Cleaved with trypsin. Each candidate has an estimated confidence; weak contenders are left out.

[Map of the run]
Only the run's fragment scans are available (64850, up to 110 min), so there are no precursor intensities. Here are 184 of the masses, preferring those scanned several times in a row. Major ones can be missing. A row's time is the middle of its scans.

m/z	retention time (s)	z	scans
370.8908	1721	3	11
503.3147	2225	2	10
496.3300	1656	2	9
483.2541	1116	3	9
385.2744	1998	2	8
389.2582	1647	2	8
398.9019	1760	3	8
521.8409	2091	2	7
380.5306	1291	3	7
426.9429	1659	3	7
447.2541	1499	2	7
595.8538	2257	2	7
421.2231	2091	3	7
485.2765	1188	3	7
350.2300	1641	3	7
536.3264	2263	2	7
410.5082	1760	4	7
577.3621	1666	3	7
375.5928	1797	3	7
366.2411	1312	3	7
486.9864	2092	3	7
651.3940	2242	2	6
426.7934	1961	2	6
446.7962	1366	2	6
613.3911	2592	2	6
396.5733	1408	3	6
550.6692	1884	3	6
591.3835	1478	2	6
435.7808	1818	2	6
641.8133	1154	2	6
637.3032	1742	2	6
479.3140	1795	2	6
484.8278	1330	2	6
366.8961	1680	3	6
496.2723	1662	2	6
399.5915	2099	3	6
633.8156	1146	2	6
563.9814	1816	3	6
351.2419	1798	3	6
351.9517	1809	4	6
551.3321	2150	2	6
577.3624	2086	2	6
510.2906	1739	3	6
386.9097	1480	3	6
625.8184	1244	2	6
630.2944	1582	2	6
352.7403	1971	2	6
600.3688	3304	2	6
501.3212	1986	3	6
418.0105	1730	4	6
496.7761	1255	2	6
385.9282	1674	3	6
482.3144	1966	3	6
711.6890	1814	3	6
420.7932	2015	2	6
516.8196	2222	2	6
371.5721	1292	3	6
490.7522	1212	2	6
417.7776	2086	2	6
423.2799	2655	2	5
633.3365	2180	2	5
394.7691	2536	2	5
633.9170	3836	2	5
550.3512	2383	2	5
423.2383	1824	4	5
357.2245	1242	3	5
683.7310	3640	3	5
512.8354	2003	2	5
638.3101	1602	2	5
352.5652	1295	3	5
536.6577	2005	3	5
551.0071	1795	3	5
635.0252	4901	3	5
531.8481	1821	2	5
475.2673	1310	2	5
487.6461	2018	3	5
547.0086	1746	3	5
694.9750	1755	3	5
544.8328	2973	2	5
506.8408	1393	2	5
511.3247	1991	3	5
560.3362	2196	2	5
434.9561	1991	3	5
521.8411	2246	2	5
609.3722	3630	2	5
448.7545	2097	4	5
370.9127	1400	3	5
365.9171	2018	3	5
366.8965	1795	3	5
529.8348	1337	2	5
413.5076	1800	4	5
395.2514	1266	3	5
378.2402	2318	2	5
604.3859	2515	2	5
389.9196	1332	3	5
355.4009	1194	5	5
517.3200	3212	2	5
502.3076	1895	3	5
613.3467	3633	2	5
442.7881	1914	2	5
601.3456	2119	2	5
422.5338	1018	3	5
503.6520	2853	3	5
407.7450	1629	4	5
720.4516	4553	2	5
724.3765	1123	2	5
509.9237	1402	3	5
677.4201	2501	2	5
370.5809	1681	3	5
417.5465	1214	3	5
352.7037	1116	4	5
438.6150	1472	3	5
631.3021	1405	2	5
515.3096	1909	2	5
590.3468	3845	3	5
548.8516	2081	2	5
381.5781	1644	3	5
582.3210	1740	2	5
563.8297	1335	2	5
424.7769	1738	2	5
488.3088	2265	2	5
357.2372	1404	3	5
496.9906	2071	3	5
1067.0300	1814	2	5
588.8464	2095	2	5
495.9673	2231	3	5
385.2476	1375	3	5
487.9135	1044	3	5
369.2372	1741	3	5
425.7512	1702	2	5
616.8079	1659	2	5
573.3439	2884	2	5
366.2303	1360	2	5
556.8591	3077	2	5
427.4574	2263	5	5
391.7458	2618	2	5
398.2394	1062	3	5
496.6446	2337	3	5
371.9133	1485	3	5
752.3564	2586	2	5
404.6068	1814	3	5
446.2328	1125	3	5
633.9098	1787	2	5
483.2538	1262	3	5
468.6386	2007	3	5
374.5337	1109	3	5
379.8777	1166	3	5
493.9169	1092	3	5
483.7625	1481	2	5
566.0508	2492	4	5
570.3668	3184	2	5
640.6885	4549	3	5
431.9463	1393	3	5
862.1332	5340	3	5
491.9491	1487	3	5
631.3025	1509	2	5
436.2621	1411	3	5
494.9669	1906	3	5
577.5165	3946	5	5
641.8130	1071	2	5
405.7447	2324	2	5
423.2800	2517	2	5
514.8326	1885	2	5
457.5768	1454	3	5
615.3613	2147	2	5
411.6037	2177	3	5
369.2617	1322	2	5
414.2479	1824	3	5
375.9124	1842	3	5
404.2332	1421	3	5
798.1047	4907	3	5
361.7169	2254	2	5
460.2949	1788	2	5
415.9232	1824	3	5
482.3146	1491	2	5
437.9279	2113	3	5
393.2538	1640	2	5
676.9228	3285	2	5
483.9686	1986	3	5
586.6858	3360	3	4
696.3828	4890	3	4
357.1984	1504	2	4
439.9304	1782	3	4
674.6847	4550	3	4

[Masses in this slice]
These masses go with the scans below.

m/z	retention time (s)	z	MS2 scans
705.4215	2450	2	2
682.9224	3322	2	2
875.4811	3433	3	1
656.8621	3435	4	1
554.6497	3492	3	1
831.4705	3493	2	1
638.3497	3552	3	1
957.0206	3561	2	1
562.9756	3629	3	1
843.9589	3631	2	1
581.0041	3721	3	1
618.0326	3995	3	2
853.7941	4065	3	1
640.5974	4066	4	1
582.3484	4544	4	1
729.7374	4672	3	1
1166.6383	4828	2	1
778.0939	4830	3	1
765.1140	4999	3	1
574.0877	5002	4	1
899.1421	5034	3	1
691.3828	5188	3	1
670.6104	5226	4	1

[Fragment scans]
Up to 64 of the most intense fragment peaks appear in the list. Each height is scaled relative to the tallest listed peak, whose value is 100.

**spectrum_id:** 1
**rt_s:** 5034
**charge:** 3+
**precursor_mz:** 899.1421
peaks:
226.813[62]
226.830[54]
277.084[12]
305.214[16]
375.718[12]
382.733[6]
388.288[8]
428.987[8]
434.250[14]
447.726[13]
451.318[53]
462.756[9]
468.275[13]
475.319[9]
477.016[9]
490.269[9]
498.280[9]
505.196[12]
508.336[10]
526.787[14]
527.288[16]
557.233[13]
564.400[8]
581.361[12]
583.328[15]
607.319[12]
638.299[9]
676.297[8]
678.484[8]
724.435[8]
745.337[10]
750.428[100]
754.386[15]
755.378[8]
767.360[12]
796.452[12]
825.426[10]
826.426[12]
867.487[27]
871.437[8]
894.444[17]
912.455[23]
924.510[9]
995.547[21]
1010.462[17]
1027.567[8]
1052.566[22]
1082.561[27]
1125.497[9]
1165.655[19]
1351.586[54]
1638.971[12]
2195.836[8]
Interpreted peaks: {"451.318": "y1 +K(tmtpro)", "750.428": "y4 +PSD", "375.718": "y4++", "468.275": "b1 +(tmtpro)-Y", "581.361": "b2 +L", "796.452": "b4 +SQ", "867.487": "b5 +A", "924.510": "b6 +G", "995.547": "b7 +A", "1052.566": "b8 +G", "1165.655": "b9 +L", "505.196": "int M(ox)ELD", "305.214": "intact tag"}
Top hit: (tmtpro)-YLSQAGAGLM(ox)ELDYLPSDK(tmtpro)
Confidence in the match: high
Alternative assignments: none

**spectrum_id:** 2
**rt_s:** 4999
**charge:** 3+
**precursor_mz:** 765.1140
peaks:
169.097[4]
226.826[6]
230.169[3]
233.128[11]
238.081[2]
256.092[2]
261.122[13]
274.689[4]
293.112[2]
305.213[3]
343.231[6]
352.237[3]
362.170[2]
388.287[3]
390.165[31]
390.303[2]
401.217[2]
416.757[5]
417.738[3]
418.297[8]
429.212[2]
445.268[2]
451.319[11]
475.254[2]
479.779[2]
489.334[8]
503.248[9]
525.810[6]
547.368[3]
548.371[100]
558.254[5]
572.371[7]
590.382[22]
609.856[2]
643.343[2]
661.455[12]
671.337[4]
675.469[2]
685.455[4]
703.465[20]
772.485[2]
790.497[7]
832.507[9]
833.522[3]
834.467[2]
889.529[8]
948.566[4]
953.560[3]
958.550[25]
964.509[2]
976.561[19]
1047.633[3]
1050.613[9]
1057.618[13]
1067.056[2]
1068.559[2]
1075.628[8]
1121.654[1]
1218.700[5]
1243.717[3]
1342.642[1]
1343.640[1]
Interpreted peaks: {"451.319": "y1 +K(tmtpro)", "548.371": "y2 +P", "274.689": "y2++", "661.455": "y3 +L", "790.497": "y4 +E", "953.560": "y5 +Y", "1050.613": "y6 +P", "525.810": "y6++", "1121.654": "y7 +A", "1218.700": "y8 +P", "609.856": "y8++", "418.297": "b1 +(tmtpro)-L", "489.334": "b2 +A", "590.382": "b3 +T", "703.465": "b4 +I", "832.507": "b5 +E", "889.529": "b6 +G", "976.561": "b7 +S", "1075.628": "b8 +V", "1243.717": "b10 +PA", "772.485": "y4-H2O", "572.371": "b3-H2O", "685.455": "b4-H2O", "958.550": "b7-H2O", "1057.618": "b8-H2O", "390.303": "a1", "675.469": "a4", "948.566": "a7", "1047.633": "a8", "169.097": "int PA", "233.128": "int PY-CO", "261.122": "int PY", "293.112": "int YE", "390.165": "int PYE", "429.212": "int PAPY", "503.248": "int PYEL", "558.254": "int PAPYE", "671.337": "int PAPYEL", "305.213": "intact tag"}
Top hit: (tmtpro)-LATIEGSVPAPYELPK(tmtpro)
Confidence in the match: high
Alternative assignments: none

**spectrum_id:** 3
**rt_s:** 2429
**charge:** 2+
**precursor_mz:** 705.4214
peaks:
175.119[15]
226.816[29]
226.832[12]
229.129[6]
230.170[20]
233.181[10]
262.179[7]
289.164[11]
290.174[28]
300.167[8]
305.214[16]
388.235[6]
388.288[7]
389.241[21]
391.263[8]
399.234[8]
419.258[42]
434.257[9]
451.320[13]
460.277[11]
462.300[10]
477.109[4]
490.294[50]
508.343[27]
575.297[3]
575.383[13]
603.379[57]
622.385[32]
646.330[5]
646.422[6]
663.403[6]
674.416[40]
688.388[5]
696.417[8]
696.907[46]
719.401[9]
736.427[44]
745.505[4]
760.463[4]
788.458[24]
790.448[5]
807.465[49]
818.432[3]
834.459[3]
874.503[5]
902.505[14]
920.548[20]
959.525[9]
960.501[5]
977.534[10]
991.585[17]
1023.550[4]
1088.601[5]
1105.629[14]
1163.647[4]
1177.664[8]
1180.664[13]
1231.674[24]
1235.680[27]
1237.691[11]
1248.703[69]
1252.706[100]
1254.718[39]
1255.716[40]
Interpreted peaks: {"451.320": "y1 +K(tmtpro)", "508.343": "y2 +G", "622.385": "y3 +N", "736.427": "y4 +N", "807.465": "y5 +A", "920.548": "y6 +L", "991.585": "y7 +A", "419.258": "b1 +(tmtpro)-N", "490.294": "b2 +A", "603.379": "b3 +L", "674.416": "b4 +A", "788.458": "b5 +N", "902.505": "b6 +N", "959.525": "b7 +G", "719.401": "y4-NH3", "391.263": "a1", "462.300": "a2", "575.383": "a3", "646.422": "a4", "760.463": "a5", "874.503": "a6", "696.417": "p-H2O++", "696.907": "p-NH3++", "305.214": "intact tag"}
Top hit: (tmtpro)-NALANNGK(tmtpro)
Confidence in the match: high
Alternative assignments: none

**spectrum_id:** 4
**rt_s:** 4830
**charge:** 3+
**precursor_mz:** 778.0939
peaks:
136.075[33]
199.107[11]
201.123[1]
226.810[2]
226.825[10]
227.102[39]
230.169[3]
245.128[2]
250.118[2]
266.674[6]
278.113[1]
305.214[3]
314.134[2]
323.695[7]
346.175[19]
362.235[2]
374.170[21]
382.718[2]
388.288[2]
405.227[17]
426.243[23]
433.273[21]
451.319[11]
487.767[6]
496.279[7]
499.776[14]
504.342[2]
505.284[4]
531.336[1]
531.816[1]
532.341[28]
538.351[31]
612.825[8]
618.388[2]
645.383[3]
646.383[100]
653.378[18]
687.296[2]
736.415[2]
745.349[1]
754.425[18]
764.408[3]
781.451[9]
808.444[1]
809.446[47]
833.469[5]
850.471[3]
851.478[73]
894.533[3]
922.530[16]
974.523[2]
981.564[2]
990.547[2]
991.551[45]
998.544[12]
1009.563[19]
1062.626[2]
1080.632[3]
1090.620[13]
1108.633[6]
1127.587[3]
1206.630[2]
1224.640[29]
Interpreted peaks: {"451.319": "y1 +K(tmtpro)", "538.351": "y2 +S", "653.378": "y3 +D", "754.425": "y4 +T", "851.478": "y5 +P", "426.243": "y5++", "998.544": "y6 +F", "499.776": "y6++", "1127.587": "y7 +E", "1224.640": "y8 +P", "612.825": "y8++", "362.235": "b1 +(tmtpro)-G", "433.273": "b2 +A", "532.341": "b3 +V", "646.383": "b4 +N", "809.446": "b5 +Y", "922.530": "b6 +L", "1009.563": "b7 +S", "1108.633": "b8 +V", "736.415": "y4-H2O", "833.469": "y5-H2O", "1206.630": "y8-H2O", "991.551": "b7-H2O", "1090.620": "b8-H2O", "504.342": "a3", "618.388": "a4", "781.451": "a5", "894.533": "a6", "981.564": "a7", "1080.632": "a8", "199.107": "int PT", "201.123": "int LS", "227.102": "int PE", "245.128": "int FP", "250.118": "int NY-CO", "278.113": "int NY", "314.134": "int PTD", "346.175": "int FPT", "374.170": "int PEF", "687.296": "int PEFPTD", "136.075": "immonium Y", "305.214": "intact tag"}
Top hit: (tmtpro)-GAVNYLSVPEFPTDSK(tmtpro)
Confidence in the match: high
Alternative assignments: none

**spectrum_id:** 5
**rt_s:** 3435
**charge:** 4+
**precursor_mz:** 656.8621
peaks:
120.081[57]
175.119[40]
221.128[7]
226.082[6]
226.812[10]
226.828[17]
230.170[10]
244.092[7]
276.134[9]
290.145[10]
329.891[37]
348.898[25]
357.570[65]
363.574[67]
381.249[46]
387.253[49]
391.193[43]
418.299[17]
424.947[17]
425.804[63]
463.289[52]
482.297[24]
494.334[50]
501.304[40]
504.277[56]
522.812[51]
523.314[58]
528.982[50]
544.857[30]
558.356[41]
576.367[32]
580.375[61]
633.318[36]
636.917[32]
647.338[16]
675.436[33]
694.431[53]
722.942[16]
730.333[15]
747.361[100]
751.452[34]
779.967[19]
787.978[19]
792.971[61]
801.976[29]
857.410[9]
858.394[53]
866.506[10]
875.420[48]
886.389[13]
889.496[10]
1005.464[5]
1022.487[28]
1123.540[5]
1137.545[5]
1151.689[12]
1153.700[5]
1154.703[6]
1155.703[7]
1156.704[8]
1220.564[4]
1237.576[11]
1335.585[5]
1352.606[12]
Interpreted peaks: {"175.119": "y1 +R", "290.145": "y2 +D", "391.193": "y3 +T", "504.277": "y4 +I", "633.318": "y5 +E", "747.361": "y6 +N", "875.420": "y7 +Q", "1022.487": "y8 +F", "1123.540": "y9 +T", "1237.576": "y11 +GG", "1352.606": "y12 +D", "418.299": "b1 +(tmtpro)-I", "425.804": "b2++ +K(tmtpro)", "494.334": "b3++ +H", "329.891": "b3+++", "544.857": "b4++ +T", "363.574": "b4+++", "580.375": "b5++ +A", "387.253": "b5+++", "636.917": "b6++ +I", "424.947": "b6+++", "694.431": "b7++ +D", "463.289": "b7+++", "722.942": "b8++ +G", "482.297": "b8+++", "751.452": "b9++ +G", "501.304": "b9+++", "801.976": "b10++ +T", "730.333": "y6-NH3", "857.410": "y7-H2O", "858.394": "y7-NH3", "1005.464": "y8-NH3", "1220.564": "y11-NH3", "1335.585": "y12-NH3", "792.971": "b10-H2O++", "866.506": "b11-H2O++", "226.082": "int NE-H2O", "244.092": "int NE", "276.134": "int FQ", "120.081": "immonium F"}
Top hit: (tmtpro)-IK(tmtpro)HTAIDGGTFQNEITDR
Confidence in the match: high
Alternative assignments: none

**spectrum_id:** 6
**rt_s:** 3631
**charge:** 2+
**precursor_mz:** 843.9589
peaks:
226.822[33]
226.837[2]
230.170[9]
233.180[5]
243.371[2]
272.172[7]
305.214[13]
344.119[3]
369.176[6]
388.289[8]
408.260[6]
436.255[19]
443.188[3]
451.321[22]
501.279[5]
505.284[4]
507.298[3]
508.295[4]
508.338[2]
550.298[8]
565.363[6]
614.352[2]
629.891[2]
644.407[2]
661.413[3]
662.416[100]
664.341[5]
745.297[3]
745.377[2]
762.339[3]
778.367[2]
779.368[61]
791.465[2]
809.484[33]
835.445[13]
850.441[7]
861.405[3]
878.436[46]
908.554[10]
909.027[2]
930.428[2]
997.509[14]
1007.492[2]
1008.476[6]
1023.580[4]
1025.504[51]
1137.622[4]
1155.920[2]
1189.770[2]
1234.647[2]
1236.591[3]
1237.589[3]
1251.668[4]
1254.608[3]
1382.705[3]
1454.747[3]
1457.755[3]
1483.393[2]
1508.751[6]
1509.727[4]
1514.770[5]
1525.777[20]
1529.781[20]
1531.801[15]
Interpreted peaks: {"451.321": "y1 +K(tmtpro)", "565.363": "y2 +N", "662.416": "y3 +P", "809.484": "y4 +F", "908.554": "y5 +V", "1023.580": "y6 +D", "1137.622": "y7 +N", "1251.668": "y8 +N", "436.255": "b1 +(tmtpro)-M", "550.298": "b2 +N", "664.341": "b3 +N", "779.368": "b4 +D", "878.436": "b5 +V", "1025.504": "b6 +F", "1236.591": "b8 +PN", "644.407": "y3-H2O", "1234.647": "y8-NH3", "762.339": "b4-NH3", "861.405": "b5-NH3", "1007.492": "b6-H2O", "1008.476": "b6-NH3", "408.260": "a1", "850.441": "a5", "997.509": "a6", "835.445": "p-NH3++", "344.119": "int NND", "443.188": "int NNDV", "305.214": "intact tag", "1237.589": "b8 13C"}
Top hit: (tmtpro)-MNNDVFPNK(tmtpro)
Confidence in the match: high
Alternative assignments: none

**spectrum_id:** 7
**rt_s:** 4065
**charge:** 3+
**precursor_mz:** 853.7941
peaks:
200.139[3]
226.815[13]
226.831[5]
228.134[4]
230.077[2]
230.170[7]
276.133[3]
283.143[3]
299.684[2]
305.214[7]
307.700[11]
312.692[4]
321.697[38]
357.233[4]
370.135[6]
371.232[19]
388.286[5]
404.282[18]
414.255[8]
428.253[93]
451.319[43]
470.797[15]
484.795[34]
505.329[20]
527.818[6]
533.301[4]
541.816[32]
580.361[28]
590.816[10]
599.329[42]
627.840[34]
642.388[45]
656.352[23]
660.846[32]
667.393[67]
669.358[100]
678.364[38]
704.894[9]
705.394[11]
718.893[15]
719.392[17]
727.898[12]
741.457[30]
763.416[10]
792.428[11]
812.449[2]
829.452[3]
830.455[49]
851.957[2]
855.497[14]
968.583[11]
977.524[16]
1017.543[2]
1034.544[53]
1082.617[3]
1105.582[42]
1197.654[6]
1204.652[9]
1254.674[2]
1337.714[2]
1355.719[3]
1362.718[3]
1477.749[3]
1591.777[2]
Interpreted peaks: {"451.319": "y1 +K(tmtpro)", "580.361": "y2 +E", "667.393": "y3 +S", "830.455": "y4 +Y", "977.524": "y5 +F", "1034.544": "y6 +G", "1105.582": "y7 +A", "1204.652": "y8 +V", "1362.718": "y10 +GT", "1477.749": "y11 +D", "1591.777": "y12 +N", "404.282": "b1 +(tmtpro)-V", "505.329": "b2 +T", "642.388": "b3 +H", "321.697": "b3++", "741.457": "b4 +V", "371.232": "b4++", "855.497": "b5 +N", "428.253": "b5++", "968.583": "b6 +L", "484.795": "b6++", "1082.617": "b7 +N", "541.816": "b7++", "1197.654": "b8 +D", "599.329": "b8++", "1254.674": "b9 +G", "627.840": "b9++", "1355.719": "b10 +T", "678.364": "b10++", "727.898": "b11++ +V", "763.416": "b12++ +A", "812.449": "y4-H2O", "312.692": "b3-H2O++", "533.301": "b7-NH3++", "590.816": "b8-NH3++", "1337.714": "b10-H2O", "669.358": "b10-H2O++", "718.893": "b11-H2O++", "200.139": "int NL-CO", "228.134": "int NL", "230.077": "int ND", "276.133": "int AGF", "305.214": "intact tag", "719.392": "b11-H2O++ 13C"}
Top hit: (tmtpro)-VTHVNLNDGTVAGFYSEK(tmtpro)
Confidence in the match: high
Alternative assignments: none

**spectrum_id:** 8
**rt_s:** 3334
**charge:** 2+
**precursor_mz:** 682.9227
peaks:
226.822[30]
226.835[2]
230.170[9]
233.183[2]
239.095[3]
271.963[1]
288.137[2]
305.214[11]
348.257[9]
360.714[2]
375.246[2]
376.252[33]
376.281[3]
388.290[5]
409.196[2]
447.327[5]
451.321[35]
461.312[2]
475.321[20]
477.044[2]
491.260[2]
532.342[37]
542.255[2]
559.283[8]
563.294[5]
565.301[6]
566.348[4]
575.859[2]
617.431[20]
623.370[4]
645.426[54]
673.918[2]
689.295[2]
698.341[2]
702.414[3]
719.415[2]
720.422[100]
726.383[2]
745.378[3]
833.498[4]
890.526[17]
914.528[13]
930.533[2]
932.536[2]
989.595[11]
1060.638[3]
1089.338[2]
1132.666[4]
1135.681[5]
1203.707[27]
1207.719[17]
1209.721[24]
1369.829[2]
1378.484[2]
Interpreted peaks: {"451.321": "y1 +K(tmtpro)", "566.348": "y2 +D", "623.370": "y3 +G", "720.422": "y4 +P", "360.714": "y4++", "890.526": "y6 +GL", "989.595": "y7 +V", "376.252": "b1 +(tmtpro)-A", "475.321": "b2 +V", "532.342": "b3 +G", "645.426": "b4 +L", "914.528": "b7 +PGD", "702.414": "y4-H2O", "348.257": "a1", "447.327": "a2", "617.431": "a4", "673.918": "p-H2O++", "305.214": "intact tag"}
Top hit: (tmtpro)-AVGLPGDK(tmtpro)
Confidence in the match: high
Alternative assignments: none

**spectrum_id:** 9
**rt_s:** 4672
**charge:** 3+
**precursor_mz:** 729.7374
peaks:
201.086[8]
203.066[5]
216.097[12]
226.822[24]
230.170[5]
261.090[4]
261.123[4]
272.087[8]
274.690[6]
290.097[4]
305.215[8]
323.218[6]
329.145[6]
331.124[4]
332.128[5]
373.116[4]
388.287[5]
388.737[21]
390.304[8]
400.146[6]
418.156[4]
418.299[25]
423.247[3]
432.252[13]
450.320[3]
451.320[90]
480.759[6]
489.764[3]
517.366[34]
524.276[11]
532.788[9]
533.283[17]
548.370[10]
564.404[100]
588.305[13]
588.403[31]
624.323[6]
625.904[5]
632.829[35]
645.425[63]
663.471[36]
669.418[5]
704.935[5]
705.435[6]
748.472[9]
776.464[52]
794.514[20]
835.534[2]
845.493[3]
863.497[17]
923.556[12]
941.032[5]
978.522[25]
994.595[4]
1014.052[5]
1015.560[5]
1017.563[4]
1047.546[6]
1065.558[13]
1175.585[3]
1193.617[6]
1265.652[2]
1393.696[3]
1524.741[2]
Interpreted peaks: {"451.320": "y1 +K(tmtpro)", "564.404": "y2 +L", "663.471": "y3 +V", "794.514": "y4 +M", "923.556": "y5 +E", "994.595": "y6 +A", "418.299": "b1 +(tmtpro)-I", "517.366": "b2 +V", "588.403": "b3 +A", "645.425": "b4 +G", "776.464": "b5 +M", "863.497": "b6 +S", "978.522": "b7 +D", "1065.558": "b8 +S", "1193.617": "b9 +Q", "1393.696": "b11 +AE", "1524.741": "b12 +M", "845.493": "b6-H2O", "1047.546": "b8-H2O", "390.304": "a1", "748.472": "a5", "201.086": "int AE", "203.066": "int SD", "216.097": "int SQ", "261.090": "int EM", "272.087": "int SDS-H2O", "290.097": "int SDS", "329.145": "int QAE", "331.124": "int DSQ", "332.128": "int AEM", "418.156": "int SDSQ", "305.215": "intact tag"}
Top hit: (tmtpro)-IVAGMSDSQAEMVLK(tmtpro)
Confidence in the match: high
Alternative assignments: none

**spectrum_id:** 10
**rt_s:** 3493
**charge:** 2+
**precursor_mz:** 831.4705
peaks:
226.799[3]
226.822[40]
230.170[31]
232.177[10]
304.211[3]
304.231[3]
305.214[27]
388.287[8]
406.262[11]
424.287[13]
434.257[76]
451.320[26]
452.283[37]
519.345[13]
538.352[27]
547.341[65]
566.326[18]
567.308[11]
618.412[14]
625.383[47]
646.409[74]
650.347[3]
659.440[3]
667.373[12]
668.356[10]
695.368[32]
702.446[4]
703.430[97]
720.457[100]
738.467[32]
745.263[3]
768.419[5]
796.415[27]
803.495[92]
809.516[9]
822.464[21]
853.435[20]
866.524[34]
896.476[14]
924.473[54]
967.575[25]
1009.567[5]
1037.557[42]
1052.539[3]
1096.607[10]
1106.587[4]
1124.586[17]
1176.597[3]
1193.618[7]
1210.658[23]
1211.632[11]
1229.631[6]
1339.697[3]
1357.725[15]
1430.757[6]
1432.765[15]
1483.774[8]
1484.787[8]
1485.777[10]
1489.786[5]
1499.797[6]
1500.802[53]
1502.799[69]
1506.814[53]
Interpreted peaks: {"451.320": "y1 +K(tmtpro)", "538.352": "y2 +S", "625.383": "y3 +S", "738.467": "y4 +L", "866.524": "y6 +GA", "967.575": "y7 +T", "1096.607": "y8 +E", "1210.658": "y9 +N", "452.283": "b1 +(tmtpro)-F", "566.326": "b2 +N", "695.368": "b3 +E", "796.415": "b4 +T", "853.435": "b5 +G", "924.473": "b6 +A", "1037.557": "b7 +L", "1124.586": "b8 +S", "1211.632": "b9 +S", "720.457": "y4-H2O", "1106.587": "b8-H2O", "1193.618": "b9-H2O", "424.287": "a1", "667.373": "a3", "768.419": "a4", "896.476": "a6", "1009.567": "a7", "822.464": "p-H2O++", "305.214": "intact tag"}
Top hit: (tmtpro)-FNETGALSSK(tmtpro)
Confidence in the match: high
Alternative assignments: none

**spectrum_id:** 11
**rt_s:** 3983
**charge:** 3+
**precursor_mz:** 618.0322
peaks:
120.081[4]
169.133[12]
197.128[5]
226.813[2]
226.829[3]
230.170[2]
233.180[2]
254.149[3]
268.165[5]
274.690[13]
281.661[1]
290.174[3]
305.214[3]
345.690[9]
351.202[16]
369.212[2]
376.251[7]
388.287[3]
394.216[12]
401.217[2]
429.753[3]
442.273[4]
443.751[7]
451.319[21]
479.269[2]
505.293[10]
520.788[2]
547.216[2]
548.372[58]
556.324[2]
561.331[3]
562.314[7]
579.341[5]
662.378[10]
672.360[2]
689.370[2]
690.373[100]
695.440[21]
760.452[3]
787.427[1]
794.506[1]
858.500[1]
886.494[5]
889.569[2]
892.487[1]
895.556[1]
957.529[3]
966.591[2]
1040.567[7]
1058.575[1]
Interpreted peaks: {"451.319": "y1 +K(tmtpro)", "548.372": "y2 +P", "274.690": "y2++", "695.440": "y3 +F", "794.506": "y4 +V", "895.556": "y5 +T", "966.591": "y6 +A", "376.251": "b1 +(tmtpro)-A", "505.293": "b2 +E", "562.314": "b3 +G", "690.373": "b4 +Q", "787.427": "b5 +P", "886.494": "b6 +V", "957.529": "b7 +A", "1058.575": "b8 +T", "672.360": "b4-H2O", "1040.567": "b8-H2O", "662.378": "a4", "858.500": "a6", "169.133": "int PV-CO", "197.128": "int PV", "268.165": "int PVA", "369.212": "int PVAT", "120.081": "immonium F", "305.214": "intact tag"}
Top hit: (tmtpro)-AEGQPVATVFPK(tmtpro)
Confidence in the match: high
Alternative assignments: none

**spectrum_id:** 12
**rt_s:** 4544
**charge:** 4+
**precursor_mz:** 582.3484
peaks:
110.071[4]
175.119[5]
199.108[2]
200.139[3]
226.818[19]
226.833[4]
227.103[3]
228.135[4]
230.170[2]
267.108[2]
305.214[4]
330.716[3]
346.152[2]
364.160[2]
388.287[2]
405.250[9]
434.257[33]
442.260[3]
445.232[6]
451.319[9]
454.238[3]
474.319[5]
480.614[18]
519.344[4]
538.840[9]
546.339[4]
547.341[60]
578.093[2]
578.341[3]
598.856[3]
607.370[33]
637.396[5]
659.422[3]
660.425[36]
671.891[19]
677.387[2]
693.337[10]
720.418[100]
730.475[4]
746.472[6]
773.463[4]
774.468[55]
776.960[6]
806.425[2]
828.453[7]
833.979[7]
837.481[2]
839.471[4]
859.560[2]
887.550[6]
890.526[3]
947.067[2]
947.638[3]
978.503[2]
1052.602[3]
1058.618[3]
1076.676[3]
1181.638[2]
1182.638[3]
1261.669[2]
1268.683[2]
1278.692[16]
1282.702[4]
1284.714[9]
Interpreted peaks: {"175.119": "y1 +R", "947.638": "y5", "474.319": "y5++", "1076.676": "y6 +E", "538.840": "y6++", "607.370": "y7++ +H", "405.250": "y7+++", "671.891": "y8++ +E", "720.418": "y9++ +P", "480.614": "y9+++", "776.960": "y10++ +L", "833.979": "y11++ +N", "890.526": "y12++ +L", "947.067": "y13++ +I", "434.257": "b1 +(tmtpro)-E", "547.341": "b2 +I", "660.425": "b3 +L", "774.468": "b4 +N", "887.550": "b5 +L", "598.856": "y7-NH3++", "519.344": "a2", "746.472": "a4", "859.560": "a5", "578.093": "p-NH3++++", "199.108": "int PE-CO", "200.139": "int LN-CO", "227.103": "int PE", "228.135": "int LN", "267.108": "int EH", "346.152": "int PEH-H2O", "364.160": "int PEH", "110.071": "immonium H", "305.214": "intact tag", "578.341": "p-NH3++++ 13C"}
Top hit: (tmtpro)-EILNLPEHELNK(tmtpro)LR
Confidence in the match: high
Alternative assignments: none
Probable co-eluting peptide: (tmtpro)-SADDITAMWK(tmtpro) (3+, m/z 582.65): y1 451.319, y2 637.396, b4 693.337, b5 806.425, y4 839.471, b7 978.503

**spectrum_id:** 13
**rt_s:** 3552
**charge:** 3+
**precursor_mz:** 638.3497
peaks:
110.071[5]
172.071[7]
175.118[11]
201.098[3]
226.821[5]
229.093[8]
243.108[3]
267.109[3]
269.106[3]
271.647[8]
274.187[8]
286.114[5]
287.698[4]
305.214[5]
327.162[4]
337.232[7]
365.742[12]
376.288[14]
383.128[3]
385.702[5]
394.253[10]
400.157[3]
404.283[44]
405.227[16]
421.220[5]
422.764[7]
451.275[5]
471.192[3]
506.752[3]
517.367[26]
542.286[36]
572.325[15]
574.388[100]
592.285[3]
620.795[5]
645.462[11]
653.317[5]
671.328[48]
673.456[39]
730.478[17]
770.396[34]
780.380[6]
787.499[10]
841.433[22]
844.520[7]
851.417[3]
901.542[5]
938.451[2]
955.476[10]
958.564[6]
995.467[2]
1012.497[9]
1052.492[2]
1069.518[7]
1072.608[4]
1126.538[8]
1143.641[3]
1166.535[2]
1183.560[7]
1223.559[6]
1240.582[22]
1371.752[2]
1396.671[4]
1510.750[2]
Interpreted peaks: {"175.118": "y1 +R", "274.187": "y2 +V", "405.227": "y3 +M", "542.286": "y4 +H", "271.647": "y4++", "671.328": "y5 +E", "770.396": "y6 +V", "385.702": "y6++", "841.433": "y7 +A", "421.220": "y7++", "955.476": "y8 +N", "1012.497": "y9 +G", "506.752": "y9++", "1069.518": "y10 +G", "1126.538": "y11 +G", "1183.560": "y12 +G", "592.285": "y12++", "1240.582": "y13 +G", "620.795": "y13++", "1396.671": "y15 +GV", "404.283": "b1 +(tmtpro)-V", "517.367": "b2 +I", "574.388": "b3 +G", "673.456": "b4 +V", "730.478": "b5 +G", "787.499": "b6 +G", "844.520": "b7 +G", "901.542": "b8 +G", "958.564": "b9 +G", "1072.608": "b10 +N", "1143.641": "b11 +A", "1371.752": "b13 +VE", "653.317": "y5-H2O", "327.162": "y5-H2O++", "938.451": "y8-NH3", "995.467": "y9-NH3", "1052.492": "y10-NH3", "1166.535": "y12-NH3", "1223.559": "y13-NH3", "376.288": "a1", "645.462": "a4", "172.071": "int GN", "229.093": "int GGN", "243.108": "int GNA", "267.109": "int EH", "269.106": "int HM", "286.114": "int GGGN", "110.071": "immonium H", "305.214": "intact tag"}
Top hit: (tmtpro)-VIGVGGGGGNAVEHMVR
Confidence in the match: high
Alternative assignments: none

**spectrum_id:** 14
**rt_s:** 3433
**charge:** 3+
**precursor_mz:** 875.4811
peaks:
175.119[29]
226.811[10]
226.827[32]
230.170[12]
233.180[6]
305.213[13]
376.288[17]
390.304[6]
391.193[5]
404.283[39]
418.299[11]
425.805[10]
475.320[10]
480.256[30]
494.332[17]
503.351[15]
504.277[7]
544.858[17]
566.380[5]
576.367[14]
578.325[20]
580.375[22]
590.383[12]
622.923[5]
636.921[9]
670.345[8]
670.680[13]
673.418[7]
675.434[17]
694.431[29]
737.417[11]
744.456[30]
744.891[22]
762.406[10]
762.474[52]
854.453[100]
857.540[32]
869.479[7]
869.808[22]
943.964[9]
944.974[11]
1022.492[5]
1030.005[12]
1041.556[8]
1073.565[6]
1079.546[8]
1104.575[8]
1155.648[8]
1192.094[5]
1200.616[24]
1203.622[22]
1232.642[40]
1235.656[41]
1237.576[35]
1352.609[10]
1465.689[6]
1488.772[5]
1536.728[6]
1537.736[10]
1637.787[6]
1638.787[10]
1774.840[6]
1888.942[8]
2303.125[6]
Same neutral mass as scan 5, in a different charge state and at about the same time. Shared peaks include that scan's b6++, b7++, y1, y3, y4, y8, y11 and y12.
Interpreted peaks: {"175.119": "y1 +R", "391.193": "y3 +TD", "504.277": "y4 +I", "1022.492": "y8", "1237.576": "y11 +GGT", "1352.609": "y12 +D", "1465.689": "y13 +I", "1536.728": "y14 +A", "1637.787": "y15 +T", "1774.840": "y16 +H", "418.299": "b1 +(tmtpro)-I", "425.805": "b2++ +K(tmtpro)", "494.332": "b3++ +H", "544.858": "b4++ +T", "580.375": "b5++ +A", "636.921": "b6++ +I", "694.431": "b7++ +D", "390.304": "a1", "869.479": "p-H2O+++", "869.808": "p-NH3+++", "305.213": "intact tag", "1537.736": "y14 13C", "1638.787": "y15 13C"}
Top hit: (tmtpro)-IK(tmtpro)HTAIDGGTFQNEITDR
Confidence in the match: high
Alternative assignments: none

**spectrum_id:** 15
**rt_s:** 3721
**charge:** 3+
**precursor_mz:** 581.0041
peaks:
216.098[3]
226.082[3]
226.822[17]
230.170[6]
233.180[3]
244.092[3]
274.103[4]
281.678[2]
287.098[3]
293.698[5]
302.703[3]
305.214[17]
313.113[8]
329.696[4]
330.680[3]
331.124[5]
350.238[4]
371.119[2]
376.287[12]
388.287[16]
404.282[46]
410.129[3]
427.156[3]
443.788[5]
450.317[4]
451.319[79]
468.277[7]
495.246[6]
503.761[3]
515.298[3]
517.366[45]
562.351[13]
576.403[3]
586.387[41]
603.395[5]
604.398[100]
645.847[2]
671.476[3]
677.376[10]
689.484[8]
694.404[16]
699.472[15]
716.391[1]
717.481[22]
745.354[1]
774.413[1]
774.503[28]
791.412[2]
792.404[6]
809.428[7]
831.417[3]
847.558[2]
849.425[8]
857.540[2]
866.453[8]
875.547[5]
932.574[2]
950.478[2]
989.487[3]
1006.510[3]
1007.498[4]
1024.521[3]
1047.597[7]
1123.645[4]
Interpreted peaks: {"451.319": "y1 +K(tmtpro)", "694.404": "y3 +NE", "809.428": "y4 +D", "866.453": "y5 +G", "1024.521": "y7 +GT", "404.282": "b1 +(tmtpro)-V", "517.366": "b2 +I", "604.398": "b3 +S", "717.481": "b4 +I", "774.503": "b5 +G", "875.547": "b6 +T", "932.574": "b7 +G", "1047.597": "b8 +D", "562.351": "y2-H2O", "281.678": "y2-H2O++", "677.376": "y3-NH3", "792.404": "y4-NH3", "849.425": "y5-NH3", "950.478": "y6-NH3", "1006.510": "y7-H2O", "1007.498": "y7-NH3", "503.761": "y7-H2O++", "586.387": "b3-H2O", "699.472": "b4-H2O", "857.540": "b6-H2O", "376.287": "a1", "576.403": "a3", "689.484": "a4", "847.558": "a6", "216.098": "int GTG", "226.082": "int NE-H2O", "244.092": "int NE", "274.103": "int TGD", "287.098": "int GDN", "331.124": "int GTGD", "305.214": "intact tag"}
Top hit: (tmtpro)-VISIGTGDNEK(tmtpro)
Confidence in the match: high
Alternative assignments: none

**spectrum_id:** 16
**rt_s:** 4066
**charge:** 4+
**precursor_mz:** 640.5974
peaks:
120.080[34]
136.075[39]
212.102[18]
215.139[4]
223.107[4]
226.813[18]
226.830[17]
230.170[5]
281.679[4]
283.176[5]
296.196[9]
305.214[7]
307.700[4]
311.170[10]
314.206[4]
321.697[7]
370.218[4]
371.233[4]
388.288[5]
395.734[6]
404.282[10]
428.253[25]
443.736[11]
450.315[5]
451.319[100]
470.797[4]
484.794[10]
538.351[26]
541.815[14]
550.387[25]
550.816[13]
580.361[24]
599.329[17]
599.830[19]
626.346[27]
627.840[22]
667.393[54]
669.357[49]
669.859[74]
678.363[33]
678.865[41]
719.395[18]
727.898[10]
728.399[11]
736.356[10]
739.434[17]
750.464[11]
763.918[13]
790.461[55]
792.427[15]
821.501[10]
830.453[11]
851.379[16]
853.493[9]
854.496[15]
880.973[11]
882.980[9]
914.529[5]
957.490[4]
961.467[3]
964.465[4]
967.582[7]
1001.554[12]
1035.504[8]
The same neutral mass as scan 7, in a different charge state and at about the same time. Shared peaks include that scan's b8++, b9++, b10++, b11++, y1, y2, y3 and y4.
Interpreted peaks: {"451.319": "y1 +K(tmtpro)", "580.361": "y2 +E", "667.393": "y3 +S", "830.453": "y4 +Y", "404.282": "b1 +(tmtpro)-V", "321.697": "b3++ +TH", "371.233": "b4++ +V", "428.253": "b5++ +N", "484.794": "b6++ +L", "541.815": "b7++ +N", "599.329": "b8++ +D", "627.840": "b9++ +G", "678.363": "b10++ +T", "727.898": "b11++ +V", "281.679": "y2-H2O++", "669.357": "b10-H2O++", "120.080": "immonium F", "136.075": "immonium Y", "305.214": "intact tag", "599.830": "b8++ 13C", "669.859": "b10-H2O++ 13C", "678.865": "b10++ 13C", "728.399": "b11++ 13C"}
Top hit: (tmtpro)-VTHVNLNDGTVAGFYSEK(tmtpro)
Confidence in the match: high
Alternative assignments: none

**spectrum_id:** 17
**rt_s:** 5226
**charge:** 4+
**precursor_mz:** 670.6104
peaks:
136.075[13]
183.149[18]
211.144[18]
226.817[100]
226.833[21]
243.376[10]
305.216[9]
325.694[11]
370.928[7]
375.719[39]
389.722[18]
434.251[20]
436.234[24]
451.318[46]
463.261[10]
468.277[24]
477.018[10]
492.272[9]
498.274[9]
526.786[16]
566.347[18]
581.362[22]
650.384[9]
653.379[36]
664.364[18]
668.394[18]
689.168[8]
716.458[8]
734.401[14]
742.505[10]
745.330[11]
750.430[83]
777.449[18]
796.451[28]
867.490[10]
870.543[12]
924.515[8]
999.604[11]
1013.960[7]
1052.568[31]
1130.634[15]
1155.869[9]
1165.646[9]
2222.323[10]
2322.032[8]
Relative to scan 1, this peptide measures about 15.99 Da lighter. Recurring here: that scan's b4, b5, b6, b8, b9, y1, y4 and y4++.
Interpreted peaks: {"451.318": "y1 +K(tmtpro)", "566.347": "y2 +D", "653.379": "y3 +S", "750.430": "y4 +P", "375.719": "y4++", "468.277": "b1 +(tmtpro)-Y", "581.362": "b2 +L", "668.394": "b3 +S", "796.451": "b4 +Q", "867.490": "b5 +A", "924.515": "b6 +G", "1052.568": "b8 +AG", "1165.646": "b9 +L", "650.384": "b3-H2O", "183.149": "int LP-CO", "211.144": "int LP", "136.075": "immonium Y", "305.216": "intact tag"}
Top hit: (tmtpro)-YLSQAGAGLMELDYLPSDK(tmtpro)
Confidence in the match: high
Alternative assignments: none

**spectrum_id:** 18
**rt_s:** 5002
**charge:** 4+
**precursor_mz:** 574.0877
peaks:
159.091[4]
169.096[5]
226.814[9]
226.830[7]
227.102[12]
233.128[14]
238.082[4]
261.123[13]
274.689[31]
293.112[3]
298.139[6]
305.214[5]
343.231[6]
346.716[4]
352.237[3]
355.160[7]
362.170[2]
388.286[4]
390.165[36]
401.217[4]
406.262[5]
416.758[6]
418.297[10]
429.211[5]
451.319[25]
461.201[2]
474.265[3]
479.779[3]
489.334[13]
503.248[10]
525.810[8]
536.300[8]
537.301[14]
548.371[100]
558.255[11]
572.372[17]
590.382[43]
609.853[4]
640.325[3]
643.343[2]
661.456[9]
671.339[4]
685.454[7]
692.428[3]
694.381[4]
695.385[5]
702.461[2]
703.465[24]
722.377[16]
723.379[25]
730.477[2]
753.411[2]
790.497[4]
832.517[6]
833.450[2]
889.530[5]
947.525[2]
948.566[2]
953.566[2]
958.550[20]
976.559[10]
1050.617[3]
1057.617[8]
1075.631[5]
The same neutral mass as scan 2, in a different charge state and at about the same time. Shared peaks include scan 2's y2, y2++, y3, y4, y5, y6, y6++ and y8++.
Interpreted peaks: {"451.319": "y1 +K(tmtpro)", "548.371": "y2 +P", "274.689": "y2++", "661.456": "y3 +L", "790.497": "y4 +E", "953.566": "y5 +Y", "1050.617": "y6 +P", "525.810": "y6++", "609.853": "y8++ +PA", "418.297": "b1 +(tmtpro)-L", "489.334": "b2 +A", "590.382": "b3 +T", "703.465": "b4 +I", "889.530": "b6 +EG", "976.559": "b7 +S", "1075.631": "b8 +V", "572.372": "b3-H2O", "685.454": "b4-H2O", "958.550": "b7-H2O", "1057.617": "b8-H2O", "948.566": "a7", "169.096": "int PA", "233.128": "int PY-CO", "261.123": "int PY", "293.112": "int YE", "390.165": "int PYE", "429.211": "int PAPY", "461.201": "int APYE", "503.248": "int PYEL", "558.255": "int PAPYE", "671.339": "int PAPYEL", "305.214": "intact tag"}
Top hit: (tmtpro)-LATIEGSVPAPYELPK(tmtpro)
Confidence in the match: high
Alternative assignments: none

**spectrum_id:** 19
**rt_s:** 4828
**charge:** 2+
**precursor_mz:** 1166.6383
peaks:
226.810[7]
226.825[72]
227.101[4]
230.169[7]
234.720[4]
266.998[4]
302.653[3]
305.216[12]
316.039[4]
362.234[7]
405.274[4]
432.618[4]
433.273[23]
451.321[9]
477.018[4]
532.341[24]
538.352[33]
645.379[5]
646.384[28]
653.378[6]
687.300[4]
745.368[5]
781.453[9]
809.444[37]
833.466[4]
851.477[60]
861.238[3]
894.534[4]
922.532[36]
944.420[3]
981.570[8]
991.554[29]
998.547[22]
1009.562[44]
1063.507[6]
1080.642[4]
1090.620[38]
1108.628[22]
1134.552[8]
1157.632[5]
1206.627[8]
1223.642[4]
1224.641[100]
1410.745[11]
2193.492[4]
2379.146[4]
Same neutral mass as scan 4, at another charge and at about the same time. Recurring here: that scan's b7, b8, y1, y2, y3, y5, y6 and y8.
Interpreted peaks: {"451.321": "y1 +K(tmtpro)", "538.352": "y2 +S", "653.378": "y3 +D", "851.477": "y5 +PT", "998.547": "y6 +F", "1224.641": "y8 +PE", "1410.745": "y10 +SV", "362.234": "b1 +(tmtpro)-G", "433.273": "b2 +A", "532.341": "b3 +V", "646.384": "b4 +N", "809.444": "b5 +Y", "922.532": "b6 +L", "1009.562": "b7 +S", "1108.628": "b8 +V", "833.466": "y5-H2O", "1206.627": "y8-H2O", "991.554": "b7-H2O", "1090.620": "b8-H2O", "405.274": "a2", "781.453": "a5", "894.534": "a6", "981.570": "a7", "1080.642": "a8", "1157.632": "p-H2O++", "227.101": "int PE", "687.300": "int PEFPTD", "305.216": "intact tag"}
Top hit: (tmtpro)-GAVNYLSVPEFPTDSK(tmtpro)
Confidence in the match: high
Alternative assignments: none

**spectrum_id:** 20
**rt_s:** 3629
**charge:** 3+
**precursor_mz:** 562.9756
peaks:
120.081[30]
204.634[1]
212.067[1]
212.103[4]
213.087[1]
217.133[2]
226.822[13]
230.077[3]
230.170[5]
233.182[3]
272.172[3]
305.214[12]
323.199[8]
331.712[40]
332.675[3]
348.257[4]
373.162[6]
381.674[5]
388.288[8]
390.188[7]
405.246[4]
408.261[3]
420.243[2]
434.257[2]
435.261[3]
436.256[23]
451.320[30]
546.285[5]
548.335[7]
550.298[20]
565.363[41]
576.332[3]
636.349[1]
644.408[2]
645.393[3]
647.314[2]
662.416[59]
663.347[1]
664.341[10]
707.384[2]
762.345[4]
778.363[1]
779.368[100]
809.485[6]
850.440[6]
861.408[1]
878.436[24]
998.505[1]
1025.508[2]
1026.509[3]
The same neutral mass as scan 6, at another charge and at about the same time. Recurring here: that scan's b3, b4, b5, b6, y1, y2, y3 and y4.
Interpreted peaks: {"451.320": "y1 +K(tmtpro)", "565.363": "y2 +N", "662.416": "y3 +P", "331.712": "y3++", "809.485": "y4 +F", "405.246": "y4++", "436.256": "b1 +(tmtpro)-M", "550.298": "b2 +N", "664.341": "b3 +N", "779.368": "b4 +D", "878.436": "b5 +V", "1025.508": "b6 +F", "548.335": "y2-NH3", "644.408": "y3-H2O", "645.393": "y3-NH3", "323.199": "y3-NH3++", "647.314": "b3-NH3", "762.345": "b4-NH3", "861.408": "b5-NH3", "408.261": "a1", "636.349": "a3", "850.440": "a5", "212.103": "int PN", "230.077": "int ND", "120.081": "immonium F", "305.214": "intact tag"}
Top hit: (tmtpro)-MNNDVFPNK(tmtpro)
Confidence in the match: high
Alternative assignments: none

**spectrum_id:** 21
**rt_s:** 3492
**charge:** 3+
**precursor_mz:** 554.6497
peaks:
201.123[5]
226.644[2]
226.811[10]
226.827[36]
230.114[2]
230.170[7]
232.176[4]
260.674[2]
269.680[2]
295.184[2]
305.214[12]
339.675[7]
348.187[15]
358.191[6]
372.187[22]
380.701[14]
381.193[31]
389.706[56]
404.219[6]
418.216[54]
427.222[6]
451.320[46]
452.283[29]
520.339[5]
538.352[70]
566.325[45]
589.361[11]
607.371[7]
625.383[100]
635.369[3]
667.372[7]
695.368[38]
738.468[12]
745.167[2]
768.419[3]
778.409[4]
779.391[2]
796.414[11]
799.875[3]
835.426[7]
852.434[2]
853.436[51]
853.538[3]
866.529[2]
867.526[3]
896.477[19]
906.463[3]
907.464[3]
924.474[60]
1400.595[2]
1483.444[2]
Same neutral mass as scan 10, in a different charge state and at about the same time. Recurring here: scan 10's b4, b5, b6, y1, y2, y3, y4 and y6.
Interpreted peaks: {"451.320": "y1 +K(tmtpro)", "538.352": "y2 +S", "269.680": "y2++", "625.383": "y3 +S", "738.468": "y4 +L", "866.529": "y6 +GA", "452.283": "b1 +(tmtpro)-F", "566.325": "b2 +N", "695.368": "b3 +E", "796.414": "b4 +T", "853.436": "b5 +G", "924.474": "b6 +A", "520.339": "y2-H2O", "260.674": "y2-H2O++", "607.371": "y3-H2O", "778.409": "b4-H2O", "779.391": "b4-NH3", "835.426": "b5-H2O", "906.463": "b6-H2O", "667.372": "a3", "768.419": "a4", "896.477": "a6", "201.123": "int LS", "230.114": "int TGA", "305.214": "intact tag", "907.464": "b6-H2O 13C"}
Top hit: (tmtpro)-FNETGALSSK(tmtpro)
Confidence in the match: high
Alternative assignments: none

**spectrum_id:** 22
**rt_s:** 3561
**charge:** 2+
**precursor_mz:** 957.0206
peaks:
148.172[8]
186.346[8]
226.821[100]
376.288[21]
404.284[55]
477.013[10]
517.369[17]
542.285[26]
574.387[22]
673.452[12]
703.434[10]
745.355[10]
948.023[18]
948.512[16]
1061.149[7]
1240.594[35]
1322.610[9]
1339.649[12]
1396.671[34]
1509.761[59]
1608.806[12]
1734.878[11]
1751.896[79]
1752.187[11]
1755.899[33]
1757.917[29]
The same neutral mass as scan 13, at another charge and at about the same time. Shared peaks include that scan's b1, b2, b3, b4, y4, y13 and y15.
Interpreted peaks: {"542.285": "y4", "1240.594": "y13", "1339.649": "y14 +V", "1396.671": "y15 +G", "1509.761": "y16 +I", "404.284": "b1 +(tmtpro)-V", "517.369": "b2 +I", "574.387": "b3 +G", "673.452": "b4 +V", "1322.610": "y14-NH3", "376.288": "a1", "948.023": "p-H2O++", "948.512": "p-NH3++"}
Top hit: (tmtpro)-VIGVGGGGGNAVEHMVR
Confidence in the match: fairly high
Alternative assignments: none

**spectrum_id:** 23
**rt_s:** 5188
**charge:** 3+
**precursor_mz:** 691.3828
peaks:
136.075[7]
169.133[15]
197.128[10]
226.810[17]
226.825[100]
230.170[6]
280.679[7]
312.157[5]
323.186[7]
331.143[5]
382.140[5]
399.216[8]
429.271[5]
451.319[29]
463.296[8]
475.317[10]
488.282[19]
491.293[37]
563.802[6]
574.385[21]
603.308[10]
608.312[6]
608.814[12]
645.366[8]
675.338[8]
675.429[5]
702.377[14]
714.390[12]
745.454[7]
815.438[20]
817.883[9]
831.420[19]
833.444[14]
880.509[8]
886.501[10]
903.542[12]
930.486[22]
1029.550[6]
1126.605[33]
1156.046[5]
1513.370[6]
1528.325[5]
Interpreted peaks: {"488.282": "y4", "603.308": "y5 +D", "702.377": "y6 +V", "831.420": "y7 +E", "930.486": "y8 +V", "1029.550": "y9 +V", "1126.605": "y10 +P", "563.802": "y10++", "714.390": "y13++ +STL", "491.293": "b1 +(tmtpro)-W", "645.366": "b3 +PG", "833.444": "b5 +ST", "815.438": "b5-H2O", "463.296": "a1"}
Top hit: (tmtpro)-WPGSTLPVVEVDALER
Confidence in the match: high
Alternative assignments: none

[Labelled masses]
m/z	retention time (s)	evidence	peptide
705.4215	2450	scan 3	(tmtpro)-NALANNGK(tmtpro)
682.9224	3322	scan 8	(tmtpro)-AVGLPGDK(tmtpro)
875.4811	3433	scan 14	(tmtpro)-IK(tmtpro)HTAIDGGTFQNEITDR
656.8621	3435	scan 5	(tmtpro)-IK(tmtpro)HTAIDGGTFQNEITDR
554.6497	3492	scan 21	(tmtpro)-FNETGALSSK(tmtpro)
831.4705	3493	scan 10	(tmtpro)-FNETGALSSK(tmtpro)
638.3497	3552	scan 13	(tmtpro)-VIGVGGGGGNAVEHMVR
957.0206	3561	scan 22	(tmtpro)-VIGVGGGGGNAVEHMVR
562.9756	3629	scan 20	(tmtpro)-MNNDVFPNK(tmtpro)
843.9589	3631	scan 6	(tmtpro)-MNNDVFPNK(tmtpro)
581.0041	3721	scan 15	(tmtpro)-VISIGTGDNEK(tmtpro)
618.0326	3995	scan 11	(tmtpro)-AEGQPVATVFPK(tmtpro)
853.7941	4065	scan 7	(tmtpro)-VTHVNLNDGTVAGFYSEK(tmtpro)
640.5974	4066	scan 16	(tmtpro)-VTHVNLNDGTVAGFYSEK(tmtpro)
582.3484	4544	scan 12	(tmtpro)-EILNLPEHELNK(tmtpro)LR
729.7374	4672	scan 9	(tmtpro)-IVAGMSDSQAEMVLK(tmtpro)
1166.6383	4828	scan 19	(tmtpro)-GAVNYLSVPEFPTDSK(tmtpro)
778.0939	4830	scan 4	(tmtpro)-GAVNYLSVPEFPTDSK(tmtpro)
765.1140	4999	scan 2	(tmtpro)-LATIEGSVPAPYELPK(tmtpro)
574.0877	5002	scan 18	(tmtpro)-LATIEGSVPAPYELPK(tmtpro)
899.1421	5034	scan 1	(tmtpro)-YLSQAGAGLM(ox)ELDYLPSDK(tmtpro)
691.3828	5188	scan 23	(tmtpro)-WPGSTLPVVEVDALER
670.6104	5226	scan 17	(tmtpro)-YLSQAGAGLMELDYLPSDK(tmtpro)